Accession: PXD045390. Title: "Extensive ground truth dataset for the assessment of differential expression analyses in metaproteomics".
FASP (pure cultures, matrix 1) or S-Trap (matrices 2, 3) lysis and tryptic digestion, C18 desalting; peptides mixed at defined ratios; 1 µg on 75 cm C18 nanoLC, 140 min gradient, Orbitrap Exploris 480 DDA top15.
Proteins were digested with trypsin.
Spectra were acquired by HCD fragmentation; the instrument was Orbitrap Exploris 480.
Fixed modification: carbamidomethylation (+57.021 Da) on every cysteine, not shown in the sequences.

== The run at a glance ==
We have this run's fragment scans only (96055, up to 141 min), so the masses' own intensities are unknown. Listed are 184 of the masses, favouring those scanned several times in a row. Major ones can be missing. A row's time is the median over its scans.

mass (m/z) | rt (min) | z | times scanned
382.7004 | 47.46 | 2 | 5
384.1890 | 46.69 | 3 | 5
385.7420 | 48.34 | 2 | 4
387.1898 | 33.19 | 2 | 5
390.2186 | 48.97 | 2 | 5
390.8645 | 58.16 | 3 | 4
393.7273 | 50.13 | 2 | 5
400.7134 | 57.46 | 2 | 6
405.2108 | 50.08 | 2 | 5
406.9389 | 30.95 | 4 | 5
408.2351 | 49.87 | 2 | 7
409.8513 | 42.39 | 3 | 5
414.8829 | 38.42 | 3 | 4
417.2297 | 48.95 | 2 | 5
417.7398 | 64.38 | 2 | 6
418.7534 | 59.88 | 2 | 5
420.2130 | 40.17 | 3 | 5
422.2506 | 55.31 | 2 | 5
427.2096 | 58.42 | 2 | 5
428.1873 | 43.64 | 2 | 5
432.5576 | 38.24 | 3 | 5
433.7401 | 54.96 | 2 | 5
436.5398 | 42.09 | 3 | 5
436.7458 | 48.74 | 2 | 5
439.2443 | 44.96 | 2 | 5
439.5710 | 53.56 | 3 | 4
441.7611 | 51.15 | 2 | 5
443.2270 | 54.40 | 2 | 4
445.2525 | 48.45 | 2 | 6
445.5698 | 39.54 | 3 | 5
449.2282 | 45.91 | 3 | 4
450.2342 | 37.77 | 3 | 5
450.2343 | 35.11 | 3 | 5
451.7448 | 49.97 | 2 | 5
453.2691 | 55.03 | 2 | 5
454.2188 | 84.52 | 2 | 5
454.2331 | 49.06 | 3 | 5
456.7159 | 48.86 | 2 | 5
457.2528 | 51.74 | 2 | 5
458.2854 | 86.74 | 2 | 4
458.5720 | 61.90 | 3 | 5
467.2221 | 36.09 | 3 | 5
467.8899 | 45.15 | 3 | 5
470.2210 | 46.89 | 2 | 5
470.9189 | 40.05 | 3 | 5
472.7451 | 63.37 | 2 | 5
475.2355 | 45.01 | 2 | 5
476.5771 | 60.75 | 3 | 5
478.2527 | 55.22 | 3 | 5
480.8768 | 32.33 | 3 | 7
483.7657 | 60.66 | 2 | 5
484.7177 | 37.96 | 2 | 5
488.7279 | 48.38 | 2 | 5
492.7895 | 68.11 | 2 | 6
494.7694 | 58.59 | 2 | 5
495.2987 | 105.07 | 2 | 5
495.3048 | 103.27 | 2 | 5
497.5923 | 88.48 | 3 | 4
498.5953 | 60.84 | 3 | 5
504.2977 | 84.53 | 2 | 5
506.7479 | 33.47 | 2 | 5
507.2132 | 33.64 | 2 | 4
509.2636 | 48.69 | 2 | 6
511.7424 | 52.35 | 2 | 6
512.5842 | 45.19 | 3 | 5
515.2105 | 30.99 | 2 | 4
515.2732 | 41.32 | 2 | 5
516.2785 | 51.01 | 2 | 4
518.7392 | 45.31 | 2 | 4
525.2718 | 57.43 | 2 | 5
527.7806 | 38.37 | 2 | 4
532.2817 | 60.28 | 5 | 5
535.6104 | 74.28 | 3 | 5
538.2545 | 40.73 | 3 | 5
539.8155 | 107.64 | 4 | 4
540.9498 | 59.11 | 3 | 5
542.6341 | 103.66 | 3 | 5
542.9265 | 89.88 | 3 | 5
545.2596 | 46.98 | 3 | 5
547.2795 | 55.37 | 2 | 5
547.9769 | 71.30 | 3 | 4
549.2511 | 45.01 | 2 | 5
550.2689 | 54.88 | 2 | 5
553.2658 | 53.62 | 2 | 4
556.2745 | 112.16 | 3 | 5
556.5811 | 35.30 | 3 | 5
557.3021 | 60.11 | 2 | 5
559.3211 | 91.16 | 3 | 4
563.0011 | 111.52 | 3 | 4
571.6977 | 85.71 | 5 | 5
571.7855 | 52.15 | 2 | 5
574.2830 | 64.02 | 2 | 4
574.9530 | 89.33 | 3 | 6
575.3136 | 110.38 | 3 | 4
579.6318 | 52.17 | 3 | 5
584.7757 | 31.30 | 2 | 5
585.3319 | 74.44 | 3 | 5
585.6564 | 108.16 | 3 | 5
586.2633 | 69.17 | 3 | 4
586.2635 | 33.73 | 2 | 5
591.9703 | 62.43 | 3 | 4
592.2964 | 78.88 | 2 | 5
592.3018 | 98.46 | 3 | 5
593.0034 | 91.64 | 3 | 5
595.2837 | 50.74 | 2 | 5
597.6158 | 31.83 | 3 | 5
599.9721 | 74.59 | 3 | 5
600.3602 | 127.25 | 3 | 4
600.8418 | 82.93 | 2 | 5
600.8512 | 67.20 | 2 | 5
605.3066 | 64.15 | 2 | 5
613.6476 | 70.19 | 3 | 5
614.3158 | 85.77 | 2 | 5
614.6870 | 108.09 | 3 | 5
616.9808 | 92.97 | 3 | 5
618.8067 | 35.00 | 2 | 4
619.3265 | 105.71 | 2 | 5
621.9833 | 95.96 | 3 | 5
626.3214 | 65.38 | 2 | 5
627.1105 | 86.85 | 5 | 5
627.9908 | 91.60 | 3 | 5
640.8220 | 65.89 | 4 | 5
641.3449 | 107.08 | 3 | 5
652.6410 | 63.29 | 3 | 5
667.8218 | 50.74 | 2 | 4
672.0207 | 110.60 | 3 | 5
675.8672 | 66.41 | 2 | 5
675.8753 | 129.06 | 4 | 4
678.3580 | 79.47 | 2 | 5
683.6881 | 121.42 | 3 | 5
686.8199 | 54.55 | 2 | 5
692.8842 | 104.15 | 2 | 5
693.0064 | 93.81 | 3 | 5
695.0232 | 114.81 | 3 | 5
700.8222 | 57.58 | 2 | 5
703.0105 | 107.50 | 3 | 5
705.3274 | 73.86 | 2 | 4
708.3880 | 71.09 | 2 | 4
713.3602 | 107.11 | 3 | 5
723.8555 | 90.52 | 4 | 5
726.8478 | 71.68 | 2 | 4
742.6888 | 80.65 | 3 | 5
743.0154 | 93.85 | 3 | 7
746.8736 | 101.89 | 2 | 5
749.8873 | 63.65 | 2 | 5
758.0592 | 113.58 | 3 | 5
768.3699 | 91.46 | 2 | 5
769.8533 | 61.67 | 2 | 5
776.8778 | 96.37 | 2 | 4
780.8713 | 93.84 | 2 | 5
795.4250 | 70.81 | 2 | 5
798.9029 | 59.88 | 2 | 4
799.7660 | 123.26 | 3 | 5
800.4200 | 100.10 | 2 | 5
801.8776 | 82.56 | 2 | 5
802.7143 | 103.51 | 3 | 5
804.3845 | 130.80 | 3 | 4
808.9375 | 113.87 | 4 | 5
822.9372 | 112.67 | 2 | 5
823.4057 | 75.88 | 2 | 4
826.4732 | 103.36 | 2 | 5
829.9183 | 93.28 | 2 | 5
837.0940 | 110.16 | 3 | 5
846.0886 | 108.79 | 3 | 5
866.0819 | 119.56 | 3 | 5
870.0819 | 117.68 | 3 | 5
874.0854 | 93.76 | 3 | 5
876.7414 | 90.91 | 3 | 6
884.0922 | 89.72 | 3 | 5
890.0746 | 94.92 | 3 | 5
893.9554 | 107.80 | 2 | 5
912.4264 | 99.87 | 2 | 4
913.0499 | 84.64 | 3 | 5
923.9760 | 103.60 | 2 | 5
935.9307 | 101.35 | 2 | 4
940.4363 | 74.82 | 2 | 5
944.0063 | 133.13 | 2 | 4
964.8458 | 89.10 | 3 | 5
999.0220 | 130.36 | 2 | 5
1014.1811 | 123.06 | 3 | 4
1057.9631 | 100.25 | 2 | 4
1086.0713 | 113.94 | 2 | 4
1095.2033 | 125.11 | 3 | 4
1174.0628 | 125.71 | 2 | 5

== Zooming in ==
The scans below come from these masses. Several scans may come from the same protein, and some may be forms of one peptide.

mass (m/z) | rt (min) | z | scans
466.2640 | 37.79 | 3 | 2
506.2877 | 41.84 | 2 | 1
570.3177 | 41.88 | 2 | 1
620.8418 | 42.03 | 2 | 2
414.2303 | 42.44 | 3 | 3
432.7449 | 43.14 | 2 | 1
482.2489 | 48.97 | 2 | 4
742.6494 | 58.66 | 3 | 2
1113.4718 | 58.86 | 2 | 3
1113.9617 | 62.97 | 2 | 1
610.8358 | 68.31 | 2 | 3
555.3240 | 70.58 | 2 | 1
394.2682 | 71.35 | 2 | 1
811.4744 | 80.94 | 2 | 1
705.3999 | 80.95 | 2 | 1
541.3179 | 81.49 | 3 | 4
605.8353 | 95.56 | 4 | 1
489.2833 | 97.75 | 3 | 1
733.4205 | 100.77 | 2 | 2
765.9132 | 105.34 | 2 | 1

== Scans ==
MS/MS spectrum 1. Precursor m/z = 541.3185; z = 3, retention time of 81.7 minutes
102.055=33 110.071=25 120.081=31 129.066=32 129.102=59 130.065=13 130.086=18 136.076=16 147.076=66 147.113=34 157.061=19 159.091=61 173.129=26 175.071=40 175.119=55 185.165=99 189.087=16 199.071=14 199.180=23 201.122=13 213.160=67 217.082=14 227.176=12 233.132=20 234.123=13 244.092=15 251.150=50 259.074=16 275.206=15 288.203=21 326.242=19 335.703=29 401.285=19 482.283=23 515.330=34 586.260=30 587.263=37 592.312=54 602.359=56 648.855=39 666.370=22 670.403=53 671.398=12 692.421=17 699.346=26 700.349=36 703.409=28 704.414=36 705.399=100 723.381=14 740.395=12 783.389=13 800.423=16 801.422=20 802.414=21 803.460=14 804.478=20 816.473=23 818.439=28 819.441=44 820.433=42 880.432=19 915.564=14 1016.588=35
Fragment assignments: immonium E (102.055) | y1 (175.119) | a2 (185.165) | b2 (213.160) | internal GAD (244.092) | b3 (326.242) | y5^2 (335.703) | y11^2 (592.312) | y12^2 (648.855) | y5 (670.403) | y13^2 (705.399)
Interpretation: VILIGNVGADPEIRR (prob. 0.90)
Source protein: Single-stranded DNA-binding protein (ssb, Q1MGN0, Rhizobium johnstonii)
Apparently also in the isolation window: LHYGDLTDTSNLIR, charge 3, m/z 539.95; its peaks: b2 (251.150) | y2 (288.203) | y3 (401.285) | y4 (515.330) | b5 (586.260) | y5 (602.359) | b6 (699.346) | y6 (703.409) | y7 (818.439)

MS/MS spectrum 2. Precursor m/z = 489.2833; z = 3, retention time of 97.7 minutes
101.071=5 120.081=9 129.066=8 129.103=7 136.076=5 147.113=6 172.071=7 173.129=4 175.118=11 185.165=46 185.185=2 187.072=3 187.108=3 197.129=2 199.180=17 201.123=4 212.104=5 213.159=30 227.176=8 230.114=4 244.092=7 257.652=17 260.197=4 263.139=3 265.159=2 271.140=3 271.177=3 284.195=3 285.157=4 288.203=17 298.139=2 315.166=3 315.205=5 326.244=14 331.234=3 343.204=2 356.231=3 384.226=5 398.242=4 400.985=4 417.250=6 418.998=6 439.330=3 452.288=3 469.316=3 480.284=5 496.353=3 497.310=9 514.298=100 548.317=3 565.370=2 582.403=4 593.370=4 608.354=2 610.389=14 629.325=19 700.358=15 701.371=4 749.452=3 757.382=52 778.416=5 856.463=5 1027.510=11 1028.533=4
Relative to scan 1, the neutral mass is about 156.11 Da lighter. Recurring here: that scan's b2, b3 and y1. Moved by the same mass, divided by the ion's charge: scan 1's y5 to 514.298 (y4 here), y5^2 to 257.652 (y4^2 here).
Fragment assignments: internal GA-CO (101.071) | internal GA (129.066) | internal GN (172.071) | y1 (175.118) | a2 (185.165) | internal AD (187.072) | internal IL-CO (199.180) | b2 (213.159) | internal IL (227.176) | internal GAD (244.092) | y4^2 (257.652) | internal GNV (271.140) | y2-NH3 (271.177) | internal LIG (284.195) | internal IGN (285.157) | y2 (288.203) | y5^2 (315.166) | b3 (326.244) | internal IGNV (384.226) | internal LIGN (398.242) | y3 (417.250) | b4 (439.330) | b5 (496.353) | y4 (514.298) | b6-NH3 (593.370) | b6 (610.389) | y5 (629.325) | y6 (700.358) | b8-NH3 (749.452) | y7 (757.382) | y10 (1027.510)
Interpretation: VILIGNVGADPEIR (prob. 0.99)
Source protein: Single-stranded DNA-binding protein (ssb, Q1MGN0, Rhizobium johnstonii)

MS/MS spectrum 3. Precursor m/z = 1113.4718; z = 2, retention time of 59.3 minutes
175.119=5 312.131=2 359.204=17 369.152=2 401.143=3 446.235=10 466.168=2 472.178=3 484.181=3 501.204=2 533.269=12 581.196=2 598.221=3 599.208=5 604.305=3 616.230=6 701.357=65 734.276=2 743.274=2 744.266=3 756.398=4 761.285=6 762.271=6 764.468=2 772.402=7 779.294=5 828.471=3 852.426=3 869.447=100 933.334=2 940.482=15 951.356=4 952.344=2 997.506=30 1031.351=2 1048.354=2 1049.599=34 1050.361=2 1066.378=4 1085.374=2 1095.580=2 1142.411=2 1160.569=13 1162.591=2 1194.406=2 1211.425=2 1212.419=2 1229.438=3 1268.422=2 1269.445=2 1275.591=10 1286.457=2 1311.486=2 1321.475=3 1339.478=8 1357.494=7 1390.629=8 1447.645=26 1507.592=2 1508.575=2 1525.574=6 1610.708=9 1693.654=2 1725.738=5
Fragment assignments: y1 (175.119) | b5-H2O (312.131) | y3 (359.204) | b6-H2O (369.152) | y4 (446.235) | b7-NH3 (484.181) | b7 (501.204) | y5 (533.269) | b8-H2O (598.221) | b8-NH3 (599.208) | y6 (604.305) | b8 (616.230) | y7 (701.357) | b9-H2O (761.285) | b9-NH3 (762.271) | y8 (772.402) | b9 (779.294) | y9-NH3 (852.426) | y9 (869.447) | b11-H2O (933.334) | y10 (940.482) | b11 (951.356) | y11 (997.506) | b12-H2O (1048.354) | b12 (1066.378) | y12 (1160.569) | b13-H2O (1211.425) | b13-NH3 (1212.419) | b13 (1229.438) | y13 (1275.591) | b14 (1286.457) | b15-H2O (1339.478) | b15 (1357.494) | y14 (1390.629) | y15 (1447.645) | b17-NH3 (1508.575) | b17 (1525.574) | y16 (1610.708) | b19 (1693.654) | y17 (1725.738)
Interpretation: GSGAGGNDYGDDYGAPAPASSPSR (prob. 0.85)

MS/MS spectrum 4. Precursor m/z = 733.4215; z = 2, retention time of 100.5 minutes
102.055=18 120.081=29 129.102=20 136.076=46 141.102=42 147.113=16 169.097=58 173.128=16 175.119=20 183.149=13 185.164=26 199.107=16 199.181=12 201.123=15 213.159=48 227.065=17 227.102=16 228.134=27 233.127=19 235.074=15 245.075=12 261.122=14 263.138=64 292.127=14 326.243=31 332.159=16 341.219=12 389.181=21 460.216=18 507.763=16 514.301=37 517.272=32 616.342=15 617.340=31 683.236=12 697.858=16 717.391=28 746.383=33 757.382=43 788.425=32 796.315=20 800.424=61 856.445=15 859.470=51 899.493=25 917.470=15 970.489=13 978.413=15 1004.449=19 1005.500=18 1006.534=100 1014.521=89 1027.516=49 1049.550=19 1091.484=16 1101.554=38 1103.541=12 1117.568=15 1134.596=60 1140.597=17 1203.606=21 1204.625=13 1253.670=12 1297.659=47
Same neutral mass as scan 2, at another charge, but 3 min later. The peaks in common include that scan's b2, b3, y1, y4, y7 and y10.
Fragment assignments: immonium E (102.055) | y1 (175.119) | a2 (185.164) | b2 (213.159) | b3 (326.243) | y4 (514.301) | y7 (757.382) | y8 (856.445) | y9 (970.489) | y10 (1027.516) | y11 (1140.597) | y12 (1253.670)
Interpretation: VILIGNVGADPEIR (prob. 0.99)
Source protein: Single-stranded DNA-binding protein (ssb, Q1MGN0, Rhizobium johnstonii)
Apparently also in the isolation window: SM(+15.99)MTTDLVTVSPEATVAEAAR, charge 3, m/z 732.69; its peaks: b2 (235.074) | y5 (517.272) | y6 (616.342) | b6 (683.236) | y7 (717.391) | y8 (788.425) | b7 (796.315) | y9 (917.470) | y10 (1014.521) | y11 (1101.554)

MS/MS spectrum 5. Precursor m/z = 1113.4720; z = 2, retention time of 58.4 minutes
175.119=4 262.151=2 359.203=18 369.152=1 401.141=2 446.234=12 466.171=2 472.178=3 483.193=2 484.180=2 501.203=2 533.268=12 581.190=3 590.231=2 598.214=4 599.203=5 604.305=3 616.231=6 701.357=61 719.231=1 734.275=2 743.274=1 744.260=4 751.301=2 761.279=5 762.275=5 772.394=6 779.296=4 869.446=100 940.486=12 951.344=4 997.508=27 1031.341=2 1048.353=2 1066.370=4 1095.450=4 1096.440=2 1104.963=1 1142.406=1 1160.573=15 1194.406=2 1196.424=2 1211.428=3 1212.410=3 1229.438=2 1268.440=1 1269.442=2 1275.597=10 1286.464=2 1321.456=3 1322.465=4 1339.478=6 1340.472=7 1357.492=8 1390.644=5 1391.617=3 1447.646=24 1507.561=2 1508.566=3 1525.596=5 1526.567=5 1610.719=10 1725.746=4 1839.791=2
Same precursor as scan 3. The peaks in common include that scan's y9, y10, y11, y12, y13, y15, y16 and y17.
Fragment assignments: y1 (175.119) | y2 (262.151) | y3 (359.203) | b6-H2O (369.152) | y4 (446.234) | b7-H2O (483.193) | b7-NH3 (484.180) | b7 (501.203) | y5 (533.268) | b8-NH3 (599.203) | y6 (604.305) | b8 (616.231) | y7 (701.357) | a9 (751.301) | b9-H2O (761.279) | b9-NH3 (762.275) | y8 (772.394) | b9 (779.296) | y9 (869.446) | y10 (940.486) | b11 (951.344) | y11 (997.508) | b12-H2O (1048.353) | b12 (1066.370) | precursor-NH3^2 (1104.963) | y12 (1160.573) | b13-H2O (1211.428) | b13-NH3 (1212.410) | b13 (1229.438) | b14-H2O (1268.440) | b14-NH3 (1269.442) | y13 (1275.597) | b14 (1286.464) | b15-H2O (1339.478) | b15-NH3 (1340.472) | b15 (1357.492) | y15 (1447.646) | b17-H2O (1507.561) | b17-NH3 (1508.566) | b17 (1525.596) | y16 (1610.719) | y17 (1725.746) | y18 (1839.791)
Interpretation: GSGAGGNDYGDDYGAPAPASSPSR (prob. 0.85)

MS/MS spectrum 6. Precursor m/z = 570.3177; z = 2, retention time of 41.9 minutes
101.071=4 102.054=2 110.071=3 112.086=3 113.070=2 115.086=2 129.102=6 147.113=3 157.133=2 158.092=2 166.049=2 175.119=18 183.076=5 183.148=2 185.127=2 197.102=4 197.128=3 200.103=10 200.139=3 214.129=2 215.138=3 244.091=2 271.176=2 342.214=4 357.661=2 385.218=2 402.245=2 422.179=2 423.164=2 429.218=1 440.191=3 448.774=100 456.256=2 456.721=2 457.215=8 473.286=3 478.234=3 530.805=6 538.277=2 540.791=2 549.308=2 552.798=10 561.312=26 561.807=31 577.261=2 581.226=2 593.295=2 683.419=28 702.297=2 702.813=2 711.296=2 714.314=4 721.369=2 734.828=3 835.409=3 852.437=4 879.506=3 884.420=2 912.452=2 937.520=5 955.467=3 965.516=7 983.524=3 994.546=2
Fragment assignments: a1 (101.071) | immonium R-NH3 (112.086) | internal IA-CO (157.133) | y1-NH3 (158.092) | y1 (175.119) | internal IA (185.127) | internal GR (214.129) | b2 (244.091) | y2-NH3 (271.176) | y6^2 (342.214) | y3-NH3 (385.218) | y3 (402.245) | a4 (429.218) | b4-NH3 (440.191) | y8^2 (448.774) | y4-NH3 (456.256) | b4 (457.215) | y4 (473.286) | precursor-H2O^2 (561.312) | precursor-NH3^2 (561.807) | y6 (683.419) | b7-NH3 (721.369) | b8-NH3 (835.409) | b8 (852.437) | a9 (937.520) | b9 (965.516) | y9-NH3 (994.546)
Interpretation: QDGRPIANLR (prob. 0.65); alternatively QDGRPIANIR (prob. 0.30)
The I/L forms fit the peaks equally well.
Source protein: Single-stranded DNA-binding protein (ssb, Q1MGN0, Rhizobium johnstonii)

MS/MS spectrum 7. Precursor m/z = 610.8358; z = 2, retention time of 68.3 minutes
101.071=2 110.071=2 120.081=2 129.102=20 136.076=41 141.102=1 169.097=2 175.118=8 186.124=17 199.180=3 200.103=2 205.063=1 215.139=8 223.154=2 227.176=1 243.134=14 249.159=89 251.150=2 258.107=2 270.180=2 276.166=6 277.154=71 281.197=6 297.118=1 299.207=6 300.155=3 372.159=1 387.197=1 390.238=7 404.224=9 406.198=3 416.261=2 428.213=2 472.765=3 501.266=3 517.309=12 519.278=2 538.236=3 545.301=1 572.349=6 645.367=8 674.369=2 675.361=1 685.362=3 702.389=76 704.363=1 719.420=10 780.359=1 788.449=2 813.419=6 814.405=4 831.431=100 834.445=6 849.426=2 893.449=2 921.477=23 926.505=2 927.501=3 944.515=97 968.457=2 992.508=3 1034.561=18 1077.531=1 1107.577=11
Fragment assignments: immonium Q (101.071) | immonium Y (136.076) | y1 (175.118) | internal IE-CO (215.139) | internal IE (243.134) | a2 (249.159) | y2 (276.166) | b2 (277.154) | internal IEG (300.155) | y3-NH3 (387.197) | b3 (390.238) | y3 (404.224) | internal YIE (406.198) | internal IEGQ (428.213) | y8^2 (472.765) | b4-H2O (501.266) | y4 (517.309) | b4 (519.278) | y5 (645.367) | y6-NH3 (685.362) | y6 (702.389) | b6 (704.363) | y7-H2O (813.419) | y7-NH3 (814.405) | y7 (831.431) | y8-H2O (926.505) | b8-H2O (927.501) | y8 (944.515) | y9 (1107.577)
Interpretation: LYIEGQLQTR (prob. 0.99)
Source protein: Single-stranded DNA-binding protein (ssb, Q1MGN0, Rhizobium johnstonii)

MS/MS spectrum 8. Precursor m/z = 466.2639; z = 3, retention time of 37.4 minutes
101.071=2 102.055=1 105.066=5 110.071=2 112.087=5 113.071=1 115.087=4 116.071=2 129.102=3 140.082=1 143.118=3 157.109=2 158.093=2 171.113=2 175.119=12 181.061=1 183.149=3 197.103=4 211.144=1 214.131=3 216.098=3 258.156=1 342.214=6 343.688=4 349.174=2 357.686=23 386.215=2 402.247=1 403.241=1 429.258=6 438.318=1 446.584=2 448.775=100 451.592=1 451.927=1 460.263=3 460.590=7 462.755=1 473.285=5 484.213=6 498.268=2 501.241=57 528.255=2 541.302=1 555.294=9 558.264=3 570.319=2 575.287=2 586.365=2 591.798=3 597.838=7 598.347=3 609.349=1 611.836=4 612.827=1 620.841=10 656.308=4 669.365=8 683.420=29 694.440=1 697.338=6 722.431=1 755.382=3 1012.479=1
Fragment assignments: immonium Q (101.071) | immonium R-NH3 (112.087) | y1-H2O (157.109) | y1-NH3 (158.093) | y1 (175.119) | internal PI-CO (183.149) | internal PI (211.144) | internal GR (214.131) | b2 (258.156) | y6^2 (342.214) | b6-NH3^2 (349.174) | b6^2 (357.686) | b3 (386.215) | y3 (402.247) | y8^2 (448.775) | precursor-H2O^3 (460.263) | precursor-NH3^3 (460.590) | b8^2 (462.755) | y4 (473.285) | b4-NH3 (484.213) | b9^2 (498.268) | b4 (501.241) | b10^2 (555.294) | b5 (558.264) | y10^2 (570.319) | y5 (586.365) | b11^2 (611.836) | y11^2 (620.841) | y6 (683.420) | b6-NH3 (697.338)
Interpretation: RTQDGRPIANLR (prob. 0.65); alternatively RTQDGRPIANIR (prob. 0.30)
The I/L forms fit the peaks equally well.
Source protein: Single-stranded DNA-binding protein (ssb, Q1MGN0, Rhizobium johnstonii)
Apparently also in the isolation window: SQGLEQVQSHER, charge 3, m/z 466.57; its peaks: b2 (216.098) | y4 (528.255) | y5 (656.308) | y6 (755.382) | y8 (1012.479)

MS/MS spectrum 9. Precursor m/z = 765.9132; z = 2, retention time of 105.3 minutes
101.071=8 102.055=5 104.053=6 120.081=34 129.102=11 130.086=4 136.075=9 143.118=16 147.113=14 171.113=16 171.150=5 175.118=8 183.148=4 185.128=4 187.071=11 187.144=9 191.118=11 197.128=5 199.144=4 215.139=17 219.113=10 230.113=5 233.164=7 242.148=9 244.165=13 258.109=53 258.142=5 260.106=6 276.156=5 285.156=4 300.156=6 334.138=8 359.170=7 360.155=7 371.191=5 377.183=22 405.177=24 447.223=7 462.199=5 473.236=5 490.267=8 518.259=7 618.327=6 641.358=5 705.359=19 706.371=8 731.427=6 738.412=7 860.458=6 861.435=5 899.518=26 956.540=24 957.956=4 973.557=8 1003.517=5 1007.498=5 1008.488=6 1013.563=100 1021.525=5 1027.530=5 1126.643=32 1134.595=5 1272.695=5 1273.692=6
Fragment assignments: immonium Q (101.071) | immonium E (102.055) | immonium F (120.081) | y1-H2O (129.102) | y1-NH3 (130.086) | internal LG-CO (143.118) | y1 (147.113) | internal LG (171.113) | b2 (187.071) | internal AF-CO (191.118) | internal AF (219.113) | a3 (230.113) | internal QL (242.148) | b3 (258.109) | y2-H2O (258.142) | y2 (276.156) | internal DAF (334.138) | a4 (377.183) | b4 (405.177) | internal DAFL (447.223) | a5 (490.267) | b5 (518.259) | y6 (731.427) | y8 (899.518) | y9 (956.540) | y10 (1013.563) | y11 (1126.643)
Interpretation: ADAFLGGPATQLLEK (prob. 0.50); alternatively ADAFLGGPATQILEK (prob. 0.50)
The I/L forms fit the peaks equally well.
Source protein: GntR family transcriptional regulator (pRL120527, Q1M3T8, Rhizobium johnstonii)

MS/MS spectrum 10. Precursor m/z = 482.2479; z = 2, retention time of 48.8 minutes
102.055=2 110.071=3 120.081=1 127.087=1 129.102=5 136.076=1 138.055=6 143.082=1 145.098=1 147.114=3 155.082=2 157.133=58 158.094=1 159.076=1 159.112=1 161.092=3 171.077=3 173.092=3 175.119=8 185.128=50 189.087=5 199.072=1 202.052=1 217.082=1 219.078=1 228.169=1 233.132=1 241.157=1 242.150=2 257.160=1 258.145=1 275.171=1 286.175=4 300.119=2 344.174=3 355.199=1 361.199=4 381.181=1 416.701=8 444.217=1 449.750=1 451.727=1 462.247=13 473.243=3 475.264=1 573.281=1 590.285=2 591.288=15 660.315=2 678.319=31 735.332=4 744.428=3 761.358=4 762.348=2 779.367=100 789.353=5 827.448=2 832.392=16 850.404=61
Fragment assignments: immonium E (102.055) | internal AT-CO (145.098) | internal AT-H2O (155.082) | a2 (157.133) | y1-NH3 (158.094) | internal TS-CO (161.092) | internal TS-H2O (171.077) | internal AT (173.092) | y1 (175.119) | b2 (185.128) | internal TS (189.087) | internal SE-H2O (199.072) | internal SE (217.082) | b3 (286.175) | y2-NH3 (344.174) | b4-H2O (355.199) | y2 (361.199) | y6-H2O^2 (381.181) | y7-H2O^2 (416.701) | y3 (462.247) | precursor-H2O^2 (473.243) | y4-H2O (573.281) | y4 (591.288) | y5-H2O (660.315) | y5 (678.319) | y6-H2O (761.358) | y6-NH3 (762.348) | y6 (779.367) | y7-H2O (832.392) | y7 (850.404)
Interpretation: IATSETWR (prob. 0.65); alternatively LATSETWR (prob. 0.30)
The I/L forms fit the peaks equally well.
Source protein: Single-stranded DNA-binding protein (ssb, Q1MGN0, Rhizobium johnstonii)

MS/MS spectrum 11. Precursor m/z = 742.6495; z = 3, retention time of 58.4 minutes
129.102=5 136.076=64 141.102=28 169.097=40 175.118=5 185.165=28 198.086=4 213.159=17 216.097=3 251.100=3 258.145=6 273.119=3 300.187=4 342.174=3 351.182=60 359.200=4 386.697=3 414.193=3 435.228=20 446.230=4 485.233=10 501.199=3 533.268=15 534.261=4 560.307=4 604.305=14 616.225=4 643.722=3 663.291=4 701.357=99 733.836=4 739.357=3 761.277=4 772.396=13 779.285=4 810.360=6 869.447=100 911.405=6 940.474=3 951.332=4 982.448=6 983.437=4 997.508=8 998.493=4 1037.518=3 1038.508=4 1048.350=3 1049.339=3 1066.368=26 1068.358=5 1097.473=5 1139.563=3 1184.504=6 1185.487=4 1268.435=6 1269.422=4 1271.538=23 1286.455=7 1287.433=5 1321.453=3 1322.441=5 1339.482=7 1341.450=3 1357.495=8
Fragment assignments: immonium Y (136.076) | internal AP-CO (141.102) | internal AP (169.097) | y1 (175.118) | b3-H2O (198.086) | b3 (216.097) | b4 (273.119) | y3-NH3 (342.174) | y7^2 (351.182) | y3 (359.200) | y8^2 (386.697) | y9^2 (435.228) | y4 (446.230) | b7 (501.199) | y5 (533.268) | y6 (604.305) | b8 (616.225) | y7 (701.357) | b9-H2O (761.277) | y8 (772.396) | b9 (779.285) | y9 (869.447) | y18-H2O^2 (911.405) | y10 (940.474) | b11 (951.332) | y11 (997.508) | b12-H2O (1048.350) | b12-NH3 (1049.339) | b12 (1066.368) | b14-H2O (1268.435) | b14-NH3 (1269.422) | b14 (1286.455) | b15-H2O (1339.482) | b15 (1357.495)
Interpretation: GSAGGGNDYGDDYGAPAPASSPSR (prob. 0.65); alternatively GSGAGGNDYGDDYGAPAPASSPSR (prob. 0.35)
Another sequence also explains some of the peaks.
Source protein: Single-stranded DNA-binding protein (ssb, Q1MGN0, Rhizobium johnstonii), if the peptide is right

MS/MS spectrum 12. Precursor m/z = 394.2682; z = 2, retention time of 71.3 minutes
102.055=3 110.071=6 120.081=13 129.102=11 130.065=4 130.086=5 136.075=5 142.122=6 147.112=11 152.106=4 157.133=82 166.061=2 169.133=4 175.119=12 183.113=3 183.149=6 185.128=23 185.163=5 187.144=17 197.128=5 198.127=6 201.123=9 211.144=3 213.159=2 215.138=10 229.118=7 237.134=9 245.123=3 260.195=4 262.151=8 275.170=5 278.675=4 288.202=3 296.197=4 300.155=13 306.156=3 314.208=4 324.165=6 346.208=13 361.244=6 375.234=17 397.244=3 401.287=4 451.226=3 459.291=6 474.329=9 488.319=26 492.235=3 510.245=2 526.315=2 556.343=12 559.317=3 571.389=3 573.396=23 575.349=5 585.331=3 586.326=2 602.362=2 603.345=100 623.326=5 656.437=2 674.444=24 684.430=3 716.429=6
Fragment assignments: y1-H2O (129.102) | y1-NH3 (130.086) | y1 (147.112) | a2 (187.144) | b2-H2O (197.128) | b2 (215.138) | y2 (260.195) | b3-H2O (296.197) | b3 (314.208) | y3 (361.244) | y4 (474.329) | y5 (573.396) | y6-H2O (656.437) | y6 (674.444)
Interpretation: LTVLTIK (prob. 0.95)
Source protein: Serine/threonine protein phosphatase (RL3668, Q1MD22, Rhizobium johnstonii)
Apparently also in the isolation window: VHSWLPLAGAK, charge 3, m/z 393.56; its peaks: b2 (237.134) | y3 (275.170) | b3 (324.165) | y4 (346.208) | y5 (459.291) | b4 (510.245) | y6 (556.343) | b5 (623.326)

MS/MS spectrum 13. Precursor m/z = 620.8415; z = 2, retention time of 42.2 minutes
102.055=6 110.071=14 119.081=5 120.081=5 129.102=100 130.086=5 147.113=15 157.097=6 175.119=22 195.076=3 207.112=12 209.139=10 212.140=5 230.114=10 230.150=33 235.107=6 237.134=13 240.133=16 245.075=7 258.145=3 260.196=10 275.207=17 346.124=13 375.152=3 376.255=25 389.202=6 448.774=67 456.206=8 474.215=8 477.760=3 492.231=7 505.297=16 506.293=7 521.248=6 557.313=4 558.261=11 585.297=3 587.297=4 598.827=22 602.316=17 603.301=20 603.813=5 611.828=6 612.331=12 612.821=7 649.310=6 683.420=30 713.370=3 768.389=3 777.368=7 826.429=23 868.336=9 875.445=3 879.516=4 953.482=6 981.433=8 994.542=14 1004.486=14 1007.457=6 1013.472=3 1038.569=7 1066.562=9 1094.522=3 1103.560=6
Fragment assignments: y1 (175.119) | b2 (230.114) | y8^2 (448.774) | y9^2 (506.293) | b5 (558.261) | precursor-H2O^2 (611.828) | precursor-NH3^2 (612.331) | y6 (683.420) | y8-NH3 (879.516) | b9 (953.482) | y9-NH3 (994.542) | a10 (1038.569) | b10 (1066.562)
Interpretation: TQDGRPIANLR (prob. 0.65); alternatively TQDGRPIANIR (prob. 0.30)
The I/L forms fit the peaks equally well.
Source protein: Single-stranded DNA-binding protein (ssb, Q1MGN0, Rhizobium johnstonii)
Apparently also in the isolation window: HVEDNSGEILK, charge 2, m/z 620.81; its peaks: y1 (147.113) | b2 (237.134) | y2 (260.196) | y8 (875.445) | b9 (981.433) | y9 (1004.486) | y10 (1103.560)

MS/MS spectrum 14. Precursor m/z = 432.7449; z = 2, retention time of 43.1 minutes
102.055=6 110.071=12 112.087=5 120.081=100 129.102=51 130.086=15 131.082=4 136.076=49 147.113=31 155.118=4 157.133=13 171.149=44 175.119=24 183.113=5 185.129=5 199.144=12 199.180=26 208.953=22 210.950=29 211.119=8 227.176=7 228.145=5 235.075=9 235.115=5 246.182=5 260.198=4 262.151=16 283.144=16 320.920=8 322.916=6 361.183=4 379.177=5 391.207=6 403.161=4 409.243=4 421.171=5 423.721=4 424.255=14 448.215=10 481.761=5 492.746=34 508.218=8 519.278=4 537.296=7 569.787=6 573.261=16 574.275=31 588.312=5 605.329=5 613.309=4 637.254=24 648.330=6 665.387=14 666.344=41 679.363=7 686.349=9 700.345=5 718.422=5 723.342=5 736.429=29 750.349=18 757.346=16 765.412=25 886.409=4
Fragment assignments: immonium E (102.055) | y1-H2O (129.102) | y1-NH3 (130.086) | immonium Y (136.076) | y1 (147.113) | a2 (171.149) | b2 (199.144) | y2 (246.182) | internal EQY-H2O (403.161) | y3 (409.243) | internal EQY (421.171) | y5-H2O (648.330) | y5 (666.344) | y6 (765.412)
Interpretation: VVEQYVK (prob. 0.99)
Source protein: Single-stranded DNA-binding protein (ssb, Q1MGN0, Rhizobium johnstonii)

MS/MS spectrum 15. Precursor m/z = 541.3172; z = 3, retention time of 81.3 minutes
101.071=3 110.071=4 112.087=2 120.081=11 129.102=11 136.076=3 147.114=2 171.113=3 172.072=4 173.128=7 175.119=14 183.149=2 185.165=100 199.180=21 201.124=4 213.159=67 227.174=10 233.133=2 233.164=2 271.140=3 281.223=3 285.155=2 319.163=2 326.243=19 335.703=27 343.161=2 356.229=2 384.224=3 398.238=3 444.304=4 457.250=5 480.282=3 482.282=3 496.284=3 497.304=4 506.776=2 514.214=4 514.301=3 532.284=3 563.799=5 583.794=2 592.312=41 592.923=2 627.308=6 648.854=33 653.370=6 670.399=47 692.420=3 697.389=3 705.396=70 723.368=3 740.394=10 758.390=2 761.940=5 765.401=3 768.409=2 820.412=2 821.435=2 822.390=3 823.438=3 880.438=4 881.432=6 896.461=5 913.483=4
The same precursor as scan 1 and at about the same time. Shared peaks include scan 1's b2, b3, y1, y5, y5^2, y11^2, y12^2 and y13^2.
Fragment assignments: immonium R-NH3 (112.087) | internal IG (171.113) | internal GN (172.072) | y1 (175.119) | a2 (185.165) | internal IL-CO (199.180) | b2 (213.159) | internal IL (227.174) | internal GNV (271.140) | internal IGN (285.155) | b3 (326.243) | y5^2 (335.703) | internal VGAD (343.161) | internal IGNV (384.224) | internal LIGN (398.238) | y3 (444.304) | y8^2 (457.250) | internal PEIR (496.284) | y9^2 (506.776) | y10^2 (563.799) | y11-NH3^2 (583.794) | y11^2 (592.312) | y12^2 (648.854) | y5-NH3 (653.370) | y5 (670.399) | y13^2 (705.396) | y14^2 (761.940) | y8-NH3 (896.461) | y8 (913.483)
Interpretation: VILIGNVGADPEIRR (prob. 0.99)
Source protein: Single-stranded DNA-binding protein (ssb, Q1MGN0, Rhizobium johnstonii)

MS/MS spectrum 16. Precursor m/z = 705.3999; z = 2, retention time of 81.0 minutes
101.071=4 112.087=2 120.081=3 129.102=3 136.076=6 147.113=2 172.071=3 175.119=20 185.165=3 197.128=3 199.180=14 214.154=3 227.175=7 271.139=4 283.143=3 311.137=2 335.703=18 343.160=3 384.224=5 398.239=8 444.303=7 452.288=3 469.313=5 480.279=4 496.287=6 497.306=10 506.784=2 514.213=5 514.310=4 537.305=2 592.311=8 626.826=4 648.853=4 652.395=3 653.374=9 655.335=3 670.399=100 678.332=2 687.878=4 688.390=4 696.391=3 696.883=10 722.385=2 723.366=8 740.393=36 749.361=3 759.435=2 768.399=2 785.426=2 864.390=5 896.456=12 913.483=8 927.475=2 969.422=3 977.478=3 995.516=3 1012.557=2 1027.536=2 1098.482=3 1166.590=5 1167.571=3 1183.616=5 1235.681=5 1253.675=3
Compared with scan 15, this peptide measures about 212.14 Da lighter. The peaks in common include that scan's y1, y3, y5, y8, y9^2, y11^2 and y12^2.
Fragment assignments: immonium R-NH3 (112.087) | internal GN (172.071) | y1 (175.119) | a2 (199.180) | b2 (227.175) | internal GNV (271.139) | internal VGAD (343.160) | internal IGNV (384.224) | b4 (398.239) | y3 (444.303) | a5 (469.313) | b5-NH3 (480.279) | internal PEIR (496.287) | b5 (497.306) | y9^2 (506.784) | b6-NH3 (537.305) | y11^2 (592.311) | y12^2 (648.853) | y5-NH3 (653.374) | y5 (670.399) | precursor-H2O^2 (696.391) | precursor-NH3^2 (696.883) | b8-H2O (722.385) | b8-NH3 (723.366) | b8 (740.393) | y6-NH3 (768.399) | y6 (785.426) | y8-NH3 (896.456) | y8 (913.483) | y9-NH3 (995.516) | y9 (1012.557) | y11-NH3 (1166.590) | y11 (1183.616) | b12 (1235.681)
Interpretation: LIGNVGADPEIRR (prob. 0.99)
Source protein: Single-stranded DNA-binding protein (ssb, Q1MGN0, Rhizobium johnstonii)

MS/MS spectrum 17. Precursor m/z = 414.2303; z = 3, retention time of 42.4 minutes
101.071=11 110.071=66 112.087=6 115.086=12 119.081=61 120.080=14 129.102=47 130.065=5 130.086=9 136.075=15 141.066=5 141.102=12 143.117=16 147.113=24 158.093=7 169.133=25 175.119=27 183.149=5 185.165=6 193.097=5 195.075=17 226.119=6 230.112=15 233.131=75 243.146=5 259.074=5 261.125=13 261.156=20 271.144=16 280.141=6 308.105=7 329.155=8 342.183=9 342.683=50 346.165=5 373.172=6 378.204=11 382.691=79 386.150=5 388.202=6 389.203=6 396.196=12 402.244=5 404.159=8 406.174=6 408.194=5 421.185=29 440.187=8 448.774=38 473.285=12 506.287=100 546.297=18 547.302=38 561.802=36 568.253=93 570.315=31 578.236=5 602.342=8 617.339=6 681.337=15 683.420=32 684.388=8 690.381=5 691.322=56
Fragment assignments: immonium Q (101.071) | immonium R-NH3 (112.087) | y1-NH3 (158.093) | y1 (175.119) | b2 (230.112) | internal DGR (329.155) | y3 (402.244) | y8^2 (448.774) | y4 (473.285) | y9^2 (506.287) | y10-NH3^2 (561.802) | y10^2 (570.315) | y6 (683.420)
Interpretation: TQDGRPIANLR (prob. 0.65); alternatively TQDGRPIANIR (prob. 0.30)
The I/L forms fit the peaks equally well.
Source protein: Single-stranded DNA-binding protein (ssb, Q1MGN0, Rhizobium johnstonii)

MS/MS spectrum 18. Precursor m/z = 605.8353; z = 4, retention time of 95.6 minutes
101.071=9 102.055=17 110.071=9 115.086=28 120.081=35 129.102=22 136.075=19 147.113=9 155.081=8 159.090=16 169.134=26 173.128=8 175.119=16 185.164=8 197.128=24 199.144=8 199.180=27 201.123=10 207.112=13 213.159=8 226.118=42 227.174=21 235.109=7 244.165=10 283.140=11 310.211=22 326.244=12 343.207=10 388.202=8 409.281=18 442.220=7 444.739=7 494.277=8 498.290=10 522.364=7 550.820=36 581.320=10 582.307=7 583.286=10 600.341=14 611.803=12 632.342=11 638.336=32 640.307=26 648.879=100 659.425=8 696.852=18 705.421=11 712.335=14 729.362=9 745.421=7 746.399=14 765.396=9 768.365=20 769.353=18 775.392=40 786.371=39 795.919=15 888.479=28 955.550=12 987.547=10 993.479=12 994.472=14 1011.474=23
Fragment assignments: a1 (101.071) | immonium E (102.055) | immonium H (110.071) | immonium F (120.081) | internal GP (155.081) | internal PV-CO (169.134) | y1 (175.119) | internal VL-CO (185.164) | internal PV (197.128) | internal VL (213.159) | b2 (226.118) | internal GPQ (283.140) | internal LPV (310.211) | internal LVI (326.244) | y3 (343.207) | y7^2 (388.202) | internal PVLV (409.281) | y8^2 (444.739) | y9^2 (494.277) | internal PVLVI (522.364) | y10^2 (550.820) | y5 (581.320) | b5-H2O (582.307) | b5-NH3 (583.286) | y6 (638.336) | y12^2 (648.879) | internal PVLVIH (659.425) | y13^2 (705.421) | b6-NH3 (712.335) | b6 (729.362) | b7-H2O (768.365) | b7-NH3 (769.353) | y7 (775.392) | b7 (786.371) | y8 (888.479) | y9 (987.547) | b9-H2O (993.479) | b9-NH3 (994.472) | b9 (1011.474)
Interpretation: QPFLNEGPQLPVLVIHGHTPAR (prob. 0.99)
Source protein: Serine/threonine protein phosphatase (RL3668, Q1MD22, Rhizobium johnstonii)

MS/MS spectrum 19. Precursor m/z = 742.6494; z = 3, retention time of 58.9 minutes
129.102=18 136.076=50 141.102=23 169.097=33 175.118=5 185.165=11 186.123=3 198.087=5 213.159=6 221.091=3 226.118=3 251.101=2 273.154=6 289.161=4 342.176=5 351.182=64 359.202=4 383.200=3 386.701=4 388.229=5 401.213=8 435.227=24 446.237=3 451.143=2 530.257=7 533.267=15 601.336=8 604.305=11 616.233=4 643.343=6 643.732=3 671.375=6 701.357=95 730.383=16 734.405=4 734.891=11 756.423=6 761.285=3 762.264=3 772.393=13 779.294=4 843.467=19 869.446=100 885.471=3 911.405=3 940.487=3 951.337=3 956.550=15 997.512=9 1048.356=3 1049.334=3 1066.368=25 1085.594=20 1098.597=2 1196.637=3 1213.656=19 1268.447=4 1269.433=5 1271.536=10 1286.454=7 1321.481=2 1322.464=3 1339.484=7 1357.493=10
Same neutral mass as scan 3, at another charge and at about the same time. Shared peaks include scan 3's y4, y5, y6, y7, y8, y9, y10 and y11.
Fragment assignments: immonium Y (136.076) | internal AP-CO (141.102) | internal AP (169.097) | y1 (175.118) | internal YG (221.091) | internal GAP (226.118) | y3-NH3 (342.176) | y7^2 (351.182) | y3 (359.202) | y8^2 (386.701) | y9^2 (435.227) | y4 (446.237) | internal DYGD (451.143) | y5 (533.267) | y6 (604.305) | b8 (616.233) | y7 (701.357) | b9-H2O (761.285) | b9-NH3 (762.264) | y8 (772.393) | b9 (779.294) | y9 (869.446) | y10 (940.487) | b11 (951.337) | y11 (997.512) | b12-H2O (1048.356) | b12-NH3 (1049.334) | b12 (1066.368) | b14-H2O (1268.447) | b14-NH3 (1269.433) | b14 (1286.454) | b15-H2O (1339.484) | b15 (1357.493)
Interpretation: GSGAGGNDYGDDYGAPAPASSPSR (prob. 0.55); alternatively GSAGGGNDYGDDYGAPAPASSPSR (prob. 0.35)
Another sequence also explains some of the peaks.

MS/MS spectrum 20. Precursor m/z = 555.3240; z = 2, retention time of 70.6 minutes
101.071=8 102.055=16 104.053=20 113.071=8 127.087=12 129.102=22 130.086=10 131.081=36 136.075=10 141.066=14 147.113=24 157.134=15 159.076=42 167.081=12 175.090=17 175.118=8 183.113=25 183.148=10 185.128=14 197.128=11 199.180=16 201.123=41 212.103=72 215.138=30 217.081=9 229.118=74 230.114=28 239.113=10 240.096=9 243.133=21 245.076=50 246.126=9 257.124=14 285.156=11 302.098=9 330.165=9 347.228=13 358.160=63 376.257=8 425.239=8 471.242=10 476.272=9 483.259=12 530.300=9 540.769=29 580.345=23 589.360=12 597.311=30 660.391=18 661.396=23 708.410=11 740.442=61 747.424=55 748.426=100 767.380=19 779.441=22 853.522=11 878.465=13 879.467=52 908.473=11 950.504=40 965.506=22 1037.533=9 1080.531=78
Fragment assignments: a2 (101.071) | y1 (175.118) | b3-H2O (239.113) | b3-NH3 (240.096) | b3 (257.124) | y5 (530.300) | b6 (580.345) | y7 (740.442) | y8 (853.522)
Interpretation: AGQLIPINGAR (prob. 0.40); alternatively QQIPILAGNR (prob. 0.15)
Another sequence also explains some of the peaks.
Apparently also in the isolation window: ASAMSAIESIK, charge 2, m/z 554.29; its peaks: y1 (147.113) | b2 (159.076) | b3 (230.114) | y3 (347.228) | y4 (476.272) | y6 (660.391) | y7 (747.424) | y8 (878.465)

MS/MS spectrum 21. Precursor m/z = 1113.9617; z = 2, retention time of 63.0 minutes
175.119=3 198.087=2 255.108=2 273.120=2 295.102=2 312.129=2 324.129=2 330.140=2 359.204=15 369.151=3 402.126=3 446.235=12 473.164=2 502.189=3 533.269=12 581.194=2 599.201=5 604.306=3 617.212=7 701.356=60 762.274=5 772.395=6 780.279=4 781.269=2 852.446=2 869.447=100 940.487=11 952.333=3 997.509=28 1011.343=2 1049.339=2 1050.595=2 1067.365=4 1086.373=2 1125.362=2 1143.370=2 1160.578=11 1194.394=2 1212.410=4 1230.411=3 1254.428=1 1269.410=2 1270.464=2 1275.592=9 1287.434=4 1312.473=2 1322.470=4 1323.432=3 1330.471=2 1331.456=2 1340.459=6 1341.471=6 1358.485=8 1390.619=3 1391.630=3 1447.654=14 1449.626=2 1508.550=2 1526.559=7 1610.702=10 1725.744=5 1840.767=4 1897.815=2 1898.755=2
Fragment assignments: y1 (175.119) | b3-H2O (198.087) | b4-H2O (255.108) | b4 (273.120) | b5-H2O (312.129) | b5 (330.140) | y3 (359.204) | b6-H2O (369.151) | y4 (446.235) | b7 (502.189) | y5 (533.269) | b8-H2O (599.201) | y6 (604.306) | b8 (617.212) | y7 (701.356) | b9-H2O (762.274) | y8 (772.395) | b9 (780.279) | y9 (869.447) | y10 (940.487) | b11 (952.333) | y11 (997.509) | b12-H2O (1049.339) | b12 (1067.365) | y12 (1160.578) | b13-H2O (1212.410) | b13 (1230.411) | b14-H2O (1269.410) | y13 (1275.592) | b14 (1287.434) | b15-H2O (1340.459) | b15-NH3 (1341.471) | b15 (1358.485) | y14 (1390.619) | y14 13C (1391.630) | y15 (1447.654) | b17-H2O (1508.550) | b17 (1526.559) | y16 (1610.702) | y17 (1725.744) | y18 (1840.767) | y19 (1897.815)
Interpretation: GSAGGGN(+0.98)DYGDDYGAPAPASSPSR (prob. 0.99)
Source protein: Single-stranded DNA-binding protein (ssb, Q1MGN0, Rhizobium johnstonii)

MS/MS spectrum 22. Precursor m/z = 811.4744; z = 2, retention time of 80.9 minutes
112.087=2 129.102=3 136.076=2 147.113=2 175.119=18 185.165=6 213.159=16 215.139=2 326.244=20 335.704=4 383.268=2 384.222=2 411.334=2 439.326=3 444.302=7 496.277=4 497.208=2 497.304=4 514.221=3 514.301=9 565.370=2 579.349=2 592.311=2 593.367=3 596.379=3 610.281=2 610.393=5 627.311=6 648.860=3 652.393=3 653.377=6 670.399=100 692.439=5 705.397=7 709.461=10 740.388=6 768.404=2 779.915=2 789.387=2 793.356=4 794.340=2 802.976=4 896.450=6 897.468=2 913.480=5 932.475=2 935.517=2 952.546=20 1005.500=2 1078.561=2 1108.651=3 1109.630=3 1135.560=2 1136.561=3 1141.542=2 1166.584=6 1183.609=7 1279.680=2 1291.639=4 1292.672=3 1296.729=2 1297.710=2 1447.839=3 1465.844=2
The same neutral mass as scan 1, in a different charge state. Recurring here: scan 1's b2, b3, y1, y5, y11^2, y12^2 and y13^2.
Fragment assignments: immonium R-NH3 (112.087) | y1 (175.119) | a2 (185.165) | b2 (213.159) | b3 (326.244) | internal IGNV (384.222) | a4 (411.334) | b4 (439.326) | y3 (444.302) | y11^2 (592.311) | b6-NH3 (593.367) | b6 (610.393) | y12^2 (648.860) | y5-H2O (652.393) | y5-NH3 (653.377) | y5 (670.399) | b7-NH3 (692.439) | y13^2 (705.397) | b7 (709.461) | y6-NH3 (768.404) | y8-NH3 (896.450) | y8 (913.480) | b10-NH3 (935.517) | b10 (952.546) | y11-NH3 (1166.584) | y11 (1183.609) | y12-NH3 (1279.680) | b14 (1447.839)
Interpretation: VILIGNVGADPEIRR (prob. 0.99)
Source protein: Single-stranded DNA-binding protein (ssb, Q1MGN0, Rhizobium johnstonii)

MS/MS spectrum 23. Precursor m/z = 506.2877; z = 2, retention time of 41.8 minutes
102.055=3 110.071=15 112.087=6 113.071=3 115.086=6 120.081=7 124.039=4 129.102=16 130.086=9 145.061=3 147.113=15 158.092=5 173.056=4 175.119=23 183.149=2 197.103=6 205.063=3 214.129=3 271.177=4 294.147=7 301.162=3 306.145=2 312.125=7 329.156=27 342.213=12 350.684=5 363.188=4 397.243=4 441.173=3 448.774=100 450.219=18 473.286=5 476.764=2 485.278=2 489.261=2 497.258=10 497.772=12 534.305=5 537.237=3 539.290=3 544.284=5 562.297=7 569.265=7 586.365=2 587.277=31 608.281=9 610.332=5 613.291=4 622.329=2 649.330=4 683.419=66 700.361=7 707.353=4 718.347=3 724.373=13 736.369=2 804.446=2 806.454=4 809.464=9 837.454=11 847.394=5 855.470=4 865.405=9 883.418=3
Fragment assignments: immonium R-NH3 (112.087) | a2 (145.061) | y1-NH3 (158.092) | b2 (173.056) | y1 (175.119) | internal GR (214.129) | y2-NH3 (271.177) | a3 (301.162) | b3-NH3 (312.125) | b3 (329.156) | y6^2 (342.213) | y8^2 (448.774) | y4 (473.286) | precursor-NH3^2 (497.772) | b5 (539.290) | y5 (586.365) | b6 (610.332) | y6 (683.419) | b7-NH3 (707.353) | b7 (724.373) | a8 (809.464) | b8 (837.454)
Interpretation: DGRPIANLR (prob. 0.65); alternatively DGRPIANIR (prob. 0.30)
The I/L forms fit the peaks equally well.
Source protein: Single-stranded DNA-binding protein (ssb, Q1MGN0, Rhizobium johnstonii)

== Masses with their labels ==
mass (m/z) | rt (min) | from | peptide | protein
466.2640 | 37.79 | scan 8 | RTQDGRPIANLR (I or L uncertain) | ssb
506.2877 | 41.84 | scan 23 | DGRPIANLR (I or L uncertain) | ssb
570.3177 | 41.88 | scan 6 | QDGRPIANLR (I or L uncertain) | ssb
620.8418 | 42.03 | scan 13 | TQDGRPIANLR (I or L uncertain) | ssb
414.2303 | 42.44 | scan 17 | TQDGRPIANLR (I or L uncertain) | ssb
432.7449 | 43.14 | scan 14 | VVEQYVK | ssb
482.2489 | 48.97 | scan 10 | IATSETWR (I or L uncertain) | ssb
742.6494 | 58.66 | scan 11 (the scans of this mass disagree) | GSAGGGNDYGDDYGAPAPASSPSR (uncertain) | ssb, if the peptide is right
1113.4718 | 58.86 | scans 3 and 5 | GSGAGGNDYGDDYGAPAPASSPSR | -
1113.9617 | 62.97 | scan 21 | GSAGGGN(+0.98)DYGDDYGAPAPASSPSR | ssb
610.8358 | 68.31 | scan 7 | LYIEGQLQTR | ssb
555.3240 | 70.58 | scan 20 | AGQLIPINGAR (only a guess) | -
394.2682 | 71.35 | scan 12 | LTVLTIK | Serine/threonine protein phosphatase (Q1MD22)
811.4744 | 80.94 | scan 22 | VILIGNVGADPEIRR | ssb
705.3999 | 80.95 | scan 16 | LIGNVGADPEIRR | ssb
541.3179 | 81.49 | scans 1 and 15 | VILIGNVGADPEIRR | ssb
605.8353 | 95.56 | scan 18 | QPFLNEGPQLPVLVIHGHTPAR | Serine/threonine protein phosphatase (Q1MD22)
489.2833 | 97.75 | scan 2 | VILIGNVGADPEIR | ssb
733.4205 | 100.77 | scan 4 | VILIGNVGADPEIR | ssb
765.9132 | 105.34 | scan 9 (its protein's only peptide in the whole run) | ADAFLGGPATQLLEK (I or L uncertain) | GntR family transcriptional regulator (Q1M3T8) (rests on one peptide)

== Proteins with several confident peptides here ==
- Scans 1, 2, 4, 6, 7, 8, 10, 13, 14, 15, 16, 17, 21, 22 and 23: 11 peptides of Single-stranded DNA-binding protein (ssb, Q1MGN0, Rhizobium johnstonii). These scans cover residues 8-41, 67-73, 78-87 and 128-151 of its 169 residues. Scan 11 may belong here too.
- Scans 12 and 18: 2 peptides of Serine/threonine protein phosphatase (RL3668, Q1MD22, Rhizobium johnstonii). These scans cover residues 208-229 and 250-256 of its 263 residues.